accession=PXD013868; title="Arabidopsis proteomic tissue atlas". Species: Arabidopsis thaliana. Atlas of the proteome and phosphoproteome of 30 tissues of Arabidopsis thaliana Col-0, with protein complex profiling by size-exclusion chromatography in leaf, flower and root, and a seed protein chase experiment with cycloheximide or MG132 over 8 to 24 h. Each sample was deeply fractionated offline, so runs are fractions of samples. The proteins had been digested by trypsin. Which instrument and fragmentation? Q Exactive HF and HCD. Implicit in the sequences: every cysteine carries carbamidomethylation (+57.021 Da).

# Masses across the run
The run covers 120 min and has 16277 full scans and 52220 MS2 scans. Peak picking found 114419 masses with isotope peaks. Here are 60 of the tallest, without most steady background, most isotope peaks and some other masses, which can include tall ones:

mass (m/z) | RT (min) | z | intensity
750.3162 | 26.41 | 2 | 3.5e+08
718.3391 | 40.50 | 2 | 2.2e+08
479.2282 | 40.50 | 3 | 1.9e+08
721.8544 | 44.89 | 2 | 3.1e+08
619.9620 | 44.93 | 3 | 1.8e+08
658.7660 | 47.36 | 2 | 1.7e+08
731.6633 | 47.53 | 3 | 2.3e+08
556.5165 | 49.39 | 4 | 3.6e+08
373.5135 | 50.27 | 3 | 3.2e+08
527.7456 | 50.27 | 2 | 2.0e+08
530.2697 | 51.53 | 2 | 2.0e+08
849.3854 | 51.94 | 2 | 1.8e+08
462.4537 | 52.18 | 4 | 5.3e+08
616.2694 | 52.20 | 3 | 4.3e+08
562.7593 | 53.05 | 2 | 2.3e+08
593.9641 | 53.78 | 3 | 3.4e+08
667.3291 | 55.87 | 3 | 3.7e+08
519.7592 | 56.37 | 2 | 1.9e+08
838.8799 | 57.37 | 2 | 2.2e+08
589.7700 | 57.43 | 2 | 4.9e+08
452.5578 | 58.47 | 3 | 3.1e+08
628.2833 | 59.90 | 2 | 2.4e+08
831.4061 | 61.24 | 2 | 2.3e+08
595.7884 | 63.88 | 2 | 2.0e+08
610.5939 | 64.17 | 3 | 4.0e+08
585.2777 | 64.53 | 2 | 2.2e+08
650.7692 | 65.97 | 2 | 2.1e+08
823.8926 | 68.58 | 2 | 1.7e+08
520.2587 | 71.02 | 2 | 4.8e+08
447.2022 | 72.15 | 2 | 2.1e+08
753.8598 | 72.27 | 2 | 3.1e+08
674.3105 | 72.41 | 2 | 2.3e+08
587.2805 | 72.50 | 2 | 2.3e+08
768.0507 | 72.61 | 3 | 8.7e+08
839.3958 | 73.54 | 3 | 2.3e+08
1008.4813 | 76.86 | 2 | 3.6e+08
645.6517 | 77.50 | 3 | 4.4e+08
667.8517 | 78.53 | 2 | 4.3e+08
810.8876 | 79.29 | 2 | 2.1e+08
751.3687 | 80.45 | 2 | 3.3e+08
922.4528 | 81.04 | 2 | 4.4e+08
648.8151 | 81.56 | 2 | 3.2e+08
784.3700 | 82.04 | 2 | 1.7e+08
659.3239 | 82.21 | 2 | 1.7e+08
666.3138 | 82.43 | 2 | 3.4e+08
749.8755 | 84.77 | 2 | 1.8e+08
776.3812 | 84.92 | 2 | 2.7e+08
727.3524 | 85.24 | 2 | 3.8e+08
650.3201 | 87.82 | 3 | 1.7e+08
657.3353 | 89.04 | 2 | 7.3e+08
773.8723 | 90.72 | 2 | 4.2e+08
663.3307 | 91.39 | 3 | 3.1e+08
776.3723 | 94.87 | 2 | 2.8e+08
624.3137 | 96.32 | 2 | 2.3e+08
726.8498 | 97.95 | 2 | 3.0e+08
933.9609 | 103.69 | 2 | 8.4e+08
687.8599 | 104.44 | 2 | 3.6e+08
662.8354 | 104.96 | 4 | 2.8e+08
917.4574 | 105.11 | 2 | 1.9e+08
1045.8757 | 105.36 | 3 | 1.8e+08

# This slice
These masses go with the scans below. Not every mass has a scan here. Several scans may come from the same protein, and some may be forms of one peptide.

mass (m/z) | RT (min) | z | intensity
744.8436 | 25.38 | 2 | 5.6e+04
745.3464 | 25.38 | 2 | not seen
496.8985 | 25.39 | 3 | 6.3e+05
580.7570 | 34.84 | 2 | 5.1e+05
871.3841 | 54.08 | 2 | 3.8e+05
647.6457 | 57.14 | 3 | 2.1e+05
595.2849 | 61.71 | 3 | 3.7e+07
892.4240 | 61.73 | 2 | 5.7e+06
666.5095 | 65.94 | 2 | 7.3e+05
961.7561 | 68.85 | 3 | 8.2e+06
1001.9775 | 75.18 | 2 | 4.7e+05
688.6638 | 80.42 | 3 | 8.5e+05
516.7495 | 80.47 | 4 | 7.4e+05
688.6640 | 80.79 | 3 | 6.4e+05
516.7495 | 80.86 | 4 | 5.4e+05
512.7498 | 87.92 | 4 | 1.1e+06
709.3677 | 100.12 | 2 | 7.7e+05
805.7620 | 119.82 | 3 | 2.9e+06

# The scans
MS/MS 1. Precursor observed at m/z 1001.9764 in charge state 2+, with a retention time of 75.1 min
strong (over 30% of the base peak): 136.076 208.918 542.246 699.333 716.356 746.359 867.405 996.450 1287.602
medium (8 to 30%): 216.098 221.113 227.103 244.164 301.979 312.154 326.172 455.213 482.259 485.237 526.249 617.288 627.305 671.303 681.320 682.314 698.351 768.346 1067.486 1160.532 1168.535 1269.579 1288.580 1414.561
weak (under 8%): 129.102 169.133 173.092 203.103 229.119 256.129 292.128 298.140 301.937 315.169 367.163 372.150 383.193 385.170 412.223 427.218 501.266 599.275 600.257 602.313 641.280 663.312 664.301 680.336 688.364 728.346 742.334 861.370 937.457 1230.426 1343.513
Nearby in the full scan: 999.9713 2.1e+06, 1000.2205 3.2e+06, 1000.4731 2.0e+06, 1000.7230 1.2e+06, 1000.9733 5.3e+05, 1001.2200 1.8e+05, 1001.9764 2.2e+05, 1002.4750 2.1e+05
Peak assignments:
y2-18 203.103
b2 216.098
y2 221.113
internal SLN 315.169
internal PVE 326.172
b4-18 372.150
internal PVET 427.218
internal PEVE 455.213
b5-18 485.237
internal PEVEA 526.249
internal PVETD 542.246
b6-18 599.275
b6-17 600.257
b6 617.288
a7 688.364
b7-18 698.351
b7-17 699.333
b7 716.356
y7-18 728.346
y7 746.359
y12-18 1269.579
y12 1287.602
Candidate: NTSSLNVPVETDPEVEATT (confidence 90%)
Source protein: hypothetical protein (AT9943_LOCUS19327, A0A7G2FF25)

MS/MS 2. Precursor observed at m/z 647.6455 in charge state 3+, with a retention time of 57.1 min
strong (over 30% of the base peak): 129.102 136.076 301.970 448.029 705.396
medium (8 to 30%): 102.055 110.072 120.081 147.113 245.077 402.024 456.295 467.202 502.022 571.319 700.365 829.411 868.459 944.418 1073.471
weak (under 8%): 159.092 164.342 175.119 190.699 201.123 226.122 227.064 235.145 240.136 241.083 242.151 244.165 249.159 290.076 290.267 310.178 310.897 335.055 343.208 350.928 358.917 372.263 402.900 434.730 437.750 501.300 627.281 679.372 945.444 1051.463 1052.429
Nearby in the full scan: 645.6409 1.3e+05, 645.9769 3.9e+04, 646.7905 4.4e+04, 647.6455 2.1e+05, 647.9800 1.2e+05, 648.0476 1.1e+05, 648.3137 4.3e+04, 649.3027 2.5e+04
Peak assignments:
imm E 102.055
imm F 120.081
y1-18 129.102
imm Y 136.076
y1 147.113
internal N[Deamidated]E-18 227.064
y4-18(2+) 242.151
y2 244.165
internal N[Deamidated]E 245.077
b3 343.208
y3 372.263
y7(2+) 434.730
b4 456.295
y4 501.300
b5 571.319
b6 700.365
y6 705.396
b7 829.411
y7 868.459
b8 944.418
b9 1073.471
Candidate: RSVLN[Deamidated]EEDEYGFEKPK (confidence 99%)
Source protein: hypothetical protein (AT9943_LOCUS19327, A0A7G2FF25)

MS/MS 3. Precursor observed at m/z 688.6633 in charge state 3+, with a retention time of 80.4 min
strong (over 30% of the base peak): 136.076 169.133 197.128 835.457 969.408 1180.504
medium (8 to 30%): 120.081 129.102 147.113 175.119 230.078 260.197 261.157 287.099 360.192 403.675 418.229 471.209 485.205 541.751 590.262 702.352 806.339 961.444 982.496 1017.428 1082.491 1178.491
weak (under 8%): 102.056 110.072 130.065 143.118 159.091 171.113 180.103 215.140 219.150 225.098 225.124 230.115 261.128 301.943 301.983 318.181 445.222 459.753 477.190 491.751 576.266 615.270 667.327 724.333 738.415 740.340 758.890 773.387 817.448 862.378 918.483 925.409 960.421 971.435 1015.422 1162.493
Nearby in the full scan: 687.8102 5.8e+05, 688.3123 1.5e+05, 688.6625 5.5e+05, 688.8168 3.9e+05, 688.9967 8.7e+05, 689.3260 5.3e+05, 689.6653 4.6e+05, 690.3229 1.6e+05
Peak assignments:
imm E 102.056
imm H 110.072
imm F 120.081
y1-18 129.102
imm Y 136.076
y1 147.113
internal IT-18 197.128
internal IT 215.140
b2 225.098
y2 260.197
internal IM[Oxidation] 261.128
b7(2+) 403.675
y7(2+) 418.229
y8-64(2+) 459.753
b4 477.190
b8(2+) 485.205
y8(2+) 491.751
b9(2+) 541.751
internal PTTFE 576.266
b5 590.262
b10(2+) 615.270
precursor-64(3+) 667.327
y6 738.415
b7 806.339
y7-18 817.448
y7 835.457
b8 969.408
y8 982.496
b9 1082.491
Candidate: SHDHITDYIM[Oxidation]PTTFELK (confidence 99%)
Source protein: Phytyl ester synthase 2, chloroplastic (PES2, Q9LW26)

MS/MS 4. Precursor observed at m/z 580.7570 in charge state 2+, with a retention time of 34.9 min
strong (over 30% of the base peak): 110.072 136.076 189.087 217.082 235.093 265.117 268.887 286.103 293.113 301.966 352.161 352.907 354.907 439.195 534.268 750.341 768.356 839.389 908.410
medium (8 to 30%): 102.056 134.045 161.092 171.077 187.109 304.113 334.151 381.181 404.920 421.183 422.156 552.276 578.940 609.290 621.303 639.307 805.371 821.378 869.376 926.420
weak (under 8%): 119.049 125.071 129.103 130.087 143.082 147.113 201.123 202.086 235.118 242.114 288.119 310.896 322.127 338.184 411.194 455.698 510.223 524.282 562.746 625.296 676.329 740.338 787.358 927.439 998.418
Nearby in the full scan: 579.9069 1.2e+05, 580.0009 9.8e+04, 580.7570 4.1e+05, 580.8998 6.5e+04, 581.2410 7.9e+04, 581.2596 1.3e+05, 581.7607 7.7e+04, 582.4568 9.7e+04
Peak assignments:
imm E 102.056
imm H 110.072
y1 134.045
internal ST-28 161.092
internal ST-18 171.077
a2 187.109
internal ST 189.087
internal SI 201.123
y2-18 217.082
y2 235.093
internal SEA 288.119
y3-18 304.113
y3 322.127
b3-18 334.151
internal HSI 338.184
b3 352.161
b8-18(2+) 411.194
b4-18 421.183
b4 439.195
a5 524.282
b5-18 534.268
b5 552.276
b6-18 621.303
b6 639.307
b7-18 750.341
b7 768.356
b8-18 821.378
b8 839.389
b9-18 908.410
b9 926.420
Candidate: DVHSISEASTD (confidence 99%)
Source protein: Probable galactinol--sucrose galactosyltransferase 6 (RFS6, Q8RX87)

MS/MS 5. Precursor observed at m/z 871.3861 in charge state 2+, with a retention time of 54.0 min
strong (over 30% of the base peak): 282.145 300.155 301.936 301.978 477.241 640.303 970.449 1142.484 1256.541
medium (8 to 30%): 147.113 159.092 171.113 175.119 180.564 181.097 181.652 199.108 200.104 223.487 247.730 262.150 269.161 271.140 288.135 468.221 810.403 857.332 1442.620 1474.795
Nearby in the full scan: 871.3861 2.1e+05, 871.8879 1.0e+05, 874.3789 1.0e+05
Peak assignments:
imm W 159.092
a2 171.113
y1 175.119
b2-18 181.097
b2 199.108
y2 262.150
b3-18 282.145
internal TW 288.135
b3 300.155
b4-18 468.221
y4 477.241
y5 640.303
y7 810.403
y8 970.449
y10 1142.484
y11 1256.541
y12 1442.620
Candidate: PTTWNGDCAVYSQSR (confidence 99%)
Source protein: Probable galactinol--sucrose galactosyltransferase 6 (RFS6, Q8RX87)

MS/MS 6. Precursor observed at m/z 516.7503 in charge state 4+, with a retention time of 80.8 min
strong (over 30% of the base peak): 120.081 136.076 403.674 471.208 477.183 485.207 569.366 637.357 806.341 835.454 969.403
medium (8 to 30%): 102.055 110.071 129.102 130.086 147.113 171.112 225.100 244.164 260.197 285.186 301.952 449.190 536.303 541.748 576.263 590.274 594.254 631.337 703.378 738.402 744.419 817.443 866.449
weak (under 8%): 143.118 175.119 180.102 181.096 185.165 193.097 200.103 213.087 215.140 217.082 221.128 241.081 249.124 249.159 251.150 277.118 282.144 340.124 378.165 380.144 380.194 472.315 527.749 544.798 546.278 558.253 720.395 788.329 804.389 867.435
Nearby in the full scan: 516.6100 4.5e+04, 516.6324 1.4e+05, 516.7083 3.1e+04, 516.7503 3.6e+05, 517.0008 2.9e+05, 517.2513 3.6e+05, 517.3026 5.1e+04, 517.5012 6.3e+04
Same neutral mass as scan 3, at another charge and at about the same time. Shared peaks include scan 3's b7(2+), b8, b8(2+), b9(2+), y1, y2, y6 and y7.
Peak assignments:
imm E 102.055
imm H 110.071
imm F 120.081
y1-18 129.102
y1-17 130.086
imm Y 136.076
y1 147.113
internal IT 215.140
internal TD 217.082
internal TF-28 221.128
b2 225.100
internal TF 249.124
internal HI 251.150
y2 260.197
internal FE 277.118
b3 340.124
internal TFE 378.165
internal TDY 380.144
b7(2+) 403.674
a4 449.190
b4 477.183
b8(2+) 485.207
y4 536.303
b9(2+) 541.748
internal PTTFE 576.263
y5 637.357
y6-18 720.395
y6 738.402
b7-18 788.329
b7 806.341
y7-18 817.443
y7 835.454
b8 969.403
Candidate: SHDHITDYIM[Oxidation]PTTFELK (confidence 99%)
Source protein: Phytyl ester synthase 2, chloroplastic (PES2, Q9LW26)

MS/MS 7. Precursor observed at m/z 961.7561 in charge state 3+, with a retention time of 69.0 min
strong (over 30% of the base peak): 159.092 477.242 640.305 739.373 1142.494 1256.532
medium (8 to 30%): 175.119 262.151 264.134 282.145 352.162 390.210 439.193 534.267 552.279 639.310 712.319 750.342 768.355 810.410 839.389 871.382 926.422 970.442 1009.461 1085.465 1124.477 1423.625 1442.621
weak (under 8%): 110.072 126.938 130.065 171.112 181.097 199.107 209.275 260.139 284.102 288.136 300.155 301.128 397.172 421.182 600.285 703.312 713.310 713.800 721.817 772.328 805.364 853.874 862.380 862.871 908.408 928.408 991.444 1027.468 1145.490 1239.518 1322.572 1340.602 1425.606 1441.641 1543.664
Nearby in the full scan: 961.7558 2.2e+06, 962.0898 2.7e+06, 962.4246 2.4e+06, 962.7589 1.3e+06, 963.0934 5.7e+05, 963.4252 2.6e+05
Against scan 5, the neutral mass is about 1141.49 Da heavier. The peaks in common include that scan's y1, y2, y4, y5, y7, y8, y11 and y12. Shifted by that mass: that scan's b2 to 1340.602 (b13 here), b3 to 1441.641 (b14 here).
Peak assignments:
imm H 110.072
imm W 159.092
internal AV 171.112
y1 175.119
internal PT-18 181.097
internal PT 199.107
internal TW-28 260.139
y2 262.151
internal PTT-18 282.145
internal TW 288.136
internal PTT 300.155
internal WN 301.128
b3 352.162
y3 390.210
b4-18 421.182
b4 439.193
y4 477.242
b5-18 534.267
b5 552.279
b6 639.310
y5 640.305
b14-18(2+) 712.319
y12(2+) 721.817
y6 739.373
b7-18 750.342
b7 768.355
y13(2+) 772.328
b15-18(2+) 805.364
y7 810.410
b8 839.389
b16-18(2+) 862.380
b16-17(2+) 862.871
b16(2+) 871.382
b9-18 908.408
b9 926.422
y8 970.442
b10-18 1009.461
b10 1027.468
y9 1085.465
b11-18 1124.477
b11 1142.494
y11-17 1239.518
y11 1256.532
b13 1340.602
b14-18 1423.625
b14 1441.641
y12 1442.621
y13 1543.664
Candidate: DVHSISEASTDPTTWNGDCAVYSQSR (confidence 99%)
Source protein: Probable galactinol--sucrose galactosyltransferase 6 (RFS6, Q8RX87)

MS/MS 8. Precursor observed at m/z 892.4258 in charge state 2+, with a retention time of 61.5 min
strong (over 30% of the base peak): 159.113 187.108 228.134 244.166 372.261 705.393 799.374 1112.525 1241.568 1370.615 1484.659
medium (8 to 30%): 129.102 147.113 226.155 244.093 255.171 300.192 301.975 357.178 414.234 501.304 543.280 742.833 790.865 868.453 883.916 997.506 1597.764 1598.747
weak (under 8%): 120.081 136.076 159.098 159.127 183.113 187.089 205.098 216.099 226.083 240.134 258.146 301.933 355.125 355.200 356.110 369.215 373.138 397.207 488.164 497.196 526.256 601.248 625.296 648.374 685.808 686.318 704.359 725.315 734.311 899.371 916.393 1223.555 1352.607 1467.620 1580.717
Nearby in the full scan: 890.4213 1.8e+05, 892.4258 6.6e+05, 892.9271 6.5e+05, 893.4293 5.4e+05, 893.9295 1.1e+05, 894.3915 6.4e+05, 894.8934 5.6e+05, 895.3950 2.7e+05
Relative to scan 2, this peptide measures about 157.08 Da lighter. The peaks in common include scan 2's y1, y2, y3, y4, y6 and y7. Moved by the same mass: that scan's b5 to 414.234 (b4 here), b6 to 543.280 (b5 here), b9 to 916.393 (b8 here).
Peak assignments:
imm F 120.081
y1-18 129.102
imm Y 136.076
y1 147.113
a2 159.113
b2 187.108
internal GF 205.098
internal NE-28 216.099
internal NE-18 226.083
y2-18 226.155
internal LN 228.134
internal EK-18 240.134
internal NE 244.093
y2 244.166
internal EK 258.146
b3 300.192
internal NEE-18 355.125
internal EKP 355.200
internal LNE 357.178
y3 372.261
internal NEE 373.138
b4-17 397.207
b4 414.234
internal NEED 488.164
y4 501.304
b5-17 526.256
b5 543.280
y5 648.374
y11(2+) 685.808
y6 705.393
y12-17(2+) 734.311
y12(2+) 742.833
y13-17(2+) 790.865
y13(2+) 799.374
y7 868.453
precursor-17(2+) 883.916
b8-17 899.371
b8 916.393
y8 997.506
y9 1112.525
y10-18 1223.555
y10 1241.568
y11-18 1352.607
y11 1370.615
y12-17 1467.620
y12 1484.659
y13-17 1580.717
Candidate: SVLNEEDEYGFEKPK (confidence 99%)
Source protein: hypothetical protein (AT9943_LOCUS19327, A0A7G2FF25)

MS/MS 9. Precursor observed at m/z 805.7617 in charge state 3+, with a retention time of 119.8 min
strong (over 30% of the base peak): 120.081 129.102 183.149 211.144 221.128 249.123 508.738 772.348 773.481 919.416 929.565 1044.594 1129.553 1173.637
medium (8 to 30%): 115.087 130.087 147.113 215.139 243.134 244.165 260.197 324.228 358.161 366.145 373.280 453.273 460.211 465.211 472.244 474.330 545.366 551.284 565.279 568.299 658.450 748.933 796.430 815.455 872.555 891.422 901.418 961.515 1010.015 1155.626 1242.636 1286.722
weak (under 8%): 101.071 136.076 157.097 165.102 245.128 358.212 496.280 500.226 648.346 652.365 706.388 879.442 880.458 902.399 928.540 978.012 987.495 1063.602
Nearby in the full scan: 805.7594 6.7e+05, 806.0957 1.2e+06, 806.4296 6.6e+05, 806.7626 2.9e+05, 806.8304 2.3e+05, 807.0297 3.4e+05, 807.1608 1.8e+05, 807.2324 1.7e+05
Peak assignments:
imm Q 101.071
imm F 120.081
y1-18 129.102
y1-17 130.087
y1 147.113
internal GV 157.097
internal PL-28 183.149
internal PL 211.144
internal TI 215.139
internal LE 243.134
internal FP 245.128
y2 260.197
internal PLL 324.228
internal LED 358.161
internal FPL 358.212
y3 373.280
internal PLLE 453.273
b8(2+) 460.211
b4 472.244
y4 474.330
b9-17(2+) 500.226
b9(2+) 508.738
y5 545.366
b10(2+) 565.279
internal PLLED 568.299
y6 658.450
y14(2+) 748.933
b7 772.348
y7 773.481
a8 891.422
b8 919.416
y9 929.565
y10 1044.594
b10 1129.553
y11-18 1155.626
y11 1173.637
b11 1242.636
y12 1286.722
Candidate: KLDDN[Deamidated]GQFPLLEDGVDLATIIK (confidence 90%)
Source protein: Phytyl ester synthase 2, chloroplastic (PES2, Q9LW26)

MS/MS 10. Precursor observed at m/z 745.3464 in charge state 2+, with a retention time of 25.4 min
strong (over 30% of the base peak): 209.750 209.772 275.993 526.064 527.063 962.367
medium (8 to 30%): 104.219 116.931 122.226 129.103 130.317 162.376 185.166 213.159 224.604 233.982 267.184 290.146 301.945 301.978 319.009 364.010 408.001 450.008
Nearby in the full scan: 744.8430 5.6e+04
Peak assignments:
a2 185.166
b2 213.159
y2 290.146
y8 962.367
Candidate: VIADKPSDEEDDR isolated at M+1 (confidence 70%)
Source protein: At1g80930/F23A5_23 (At1g80930, Q9SAG7), if the peptide is right

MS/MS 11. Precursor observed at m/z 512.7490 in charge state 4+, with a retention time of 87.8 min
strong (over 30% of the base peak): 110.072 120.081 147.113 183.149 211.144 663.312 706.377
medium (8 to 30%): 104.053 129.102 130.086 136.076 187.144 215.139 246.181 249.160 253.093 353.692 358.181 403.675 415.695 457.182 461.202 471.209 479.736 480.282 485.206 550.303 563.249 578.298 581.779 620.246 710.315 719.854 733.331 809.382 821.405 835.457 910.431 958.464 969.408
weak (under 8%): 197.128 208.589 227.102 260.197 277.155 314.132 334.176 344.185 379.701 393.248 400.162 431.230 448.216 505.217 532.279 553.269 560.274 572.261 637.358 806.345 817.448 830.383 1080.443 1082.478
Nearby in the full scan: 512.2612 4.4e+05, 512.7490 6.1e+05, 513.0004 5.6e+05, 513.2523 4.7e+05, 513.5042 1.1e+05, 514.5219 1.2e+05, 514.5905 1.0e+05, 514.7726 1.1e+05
Relative to scan 3, this peptide measures about 16.00 Da lighter. Shared peaks include that scan's b7, b7(2+), b8, b8(2+), y1, y2 and y7.
Peak assignments:
imm M 104.053
imm H 110.072
imm F 120.081
y1-18 129.102
y1-17 130.086
imm Y 136.076
y1 147.113
y2 260.197
b7(2+) 403.675
b8(2+) 485.206
b5-18 572.261
y5 637.358
b7 806.345
y7-18 817.448
b14(2+) 830.383
y7 835.457
b8 969.408
Candidate: SHDHITDYIMPTTFELK (confidence 99%)
Source protein: Phytyl ester synthase 2, chloroplastic (PES2, Q9LW26)
Another precursor seems to contribute: LTVFDWDK, charge 2, m/z 512.26; its peaks: b2 215.139, y4 563.249, y5 710.315, y6 809.382, y7 910.431

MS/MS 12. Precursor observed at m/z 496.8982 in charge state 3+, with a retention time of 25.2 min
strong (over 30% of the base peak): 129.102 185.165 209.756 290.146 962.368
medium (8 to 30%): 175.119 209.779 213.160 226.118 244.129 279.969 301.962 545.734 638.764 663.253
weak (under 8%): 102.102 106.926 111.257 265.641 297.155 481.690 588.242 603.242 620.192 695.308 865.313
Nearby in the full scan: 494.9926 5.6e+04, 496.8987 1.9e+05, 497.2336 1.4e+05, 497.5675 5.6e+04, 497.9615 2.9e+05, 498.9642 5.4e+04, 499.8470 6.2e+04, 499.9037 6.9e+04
Peak assignments:
y1 175.119
a2 185.165
b2 213.160
internal DK 244.129
y2 290.146
y8(2+) 481.690
y9(2+) 545.734
y10(2+) 603.242
y11(2+) 638.764
y5 663.253
y12(2+) 695.308
y7 865.313
y8 962.368
Candidate: VIADKPSDEEDDR (confidence 99%)
Source protein: At1g80930/F23A5_23 (At1g80930, Q9SAG7)

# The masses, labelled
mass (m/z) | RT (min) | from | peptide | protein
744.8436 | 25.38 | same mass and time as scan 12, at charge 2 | VIADKPSDEEDDR | At1g80930/F23A5_23 (Q9SAG7)
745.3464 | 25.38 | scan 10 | VIADKPSDEEDDR isolated at M+1 (uncertain) | At1g80930/F23A5_23 (Q9SAG7), if the peptide is right
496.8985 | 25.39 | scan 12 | VIADKPSDEEDDR | At1g80930/F23A5_23 (Q9SAG7)
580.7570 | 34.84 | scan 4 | DVHSISEASTD | RFS6
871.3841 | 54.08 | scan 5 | PTTWNGDCAVYSQSR | RFS6
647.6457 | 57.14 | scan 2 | RSVLN[Deamidated]EEDEYGFEKPK | hypothetical protein (A0A7G2FF25)
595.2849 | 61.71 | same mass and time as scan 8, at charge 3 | SVLNEEDEYGFEKPK | hypothetical protein (A0A7G2FF25)
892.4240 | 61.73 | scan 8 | SVLNEEDEYGFEKPK | hypothetical protein (A0A7G2FF25)
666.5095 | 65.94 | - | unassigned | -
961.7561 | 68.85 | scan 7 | DVHSISEASTDPTTWNGDCAVYSQSR | RFS6
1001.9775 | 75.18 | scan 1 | NTSSLNVPVETDPEVEATT | hypothetical protein (A0A7G2FF25)
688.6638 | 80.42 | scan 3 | SHDHITDYIM[Oxidation]PTTFELK | PES2
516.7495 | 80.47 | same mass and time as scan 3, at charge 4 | SHDHITDYIM[Oxidation]PTTFELK | PES2
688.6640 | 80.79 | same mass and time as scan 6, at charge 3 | SHDHITDYIM[Oxidation]PTTFELK | PES2
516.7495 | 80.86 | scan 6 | SHDHITDYIM[Oxidation]PTTFELK | PES2
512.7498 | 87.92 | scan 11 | SHDHITDYIMPTTFELK | PES2
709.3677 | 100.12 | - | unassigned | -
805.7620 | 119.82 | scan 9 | KLDDN[Deamidated]GQFPLLEDGVDLATIIK | PES2

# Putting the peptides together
- Scans 1, 2 and 8: 3 peptides of hypothetical protein (AT9943_LOCUS19327, A0A7G2FF25). These scans cover residues 1351-1366 and 1406-1424 of its 1424 residues.
- Scans 3, 6, 9 and 11: 2 peptides of Phytyl ester synthase 2, chloroplastic (PES2, Q9LW26). These scans cover residues 359-380 and 390-406 of its 701 residues.
- Scans 4, 5 and 7: 3 peptides of Probable galactinol--sucrose galactosyltransferase 6 (RFS6, Q8RX87). These scans cover residues 599-624 of its 749 residues.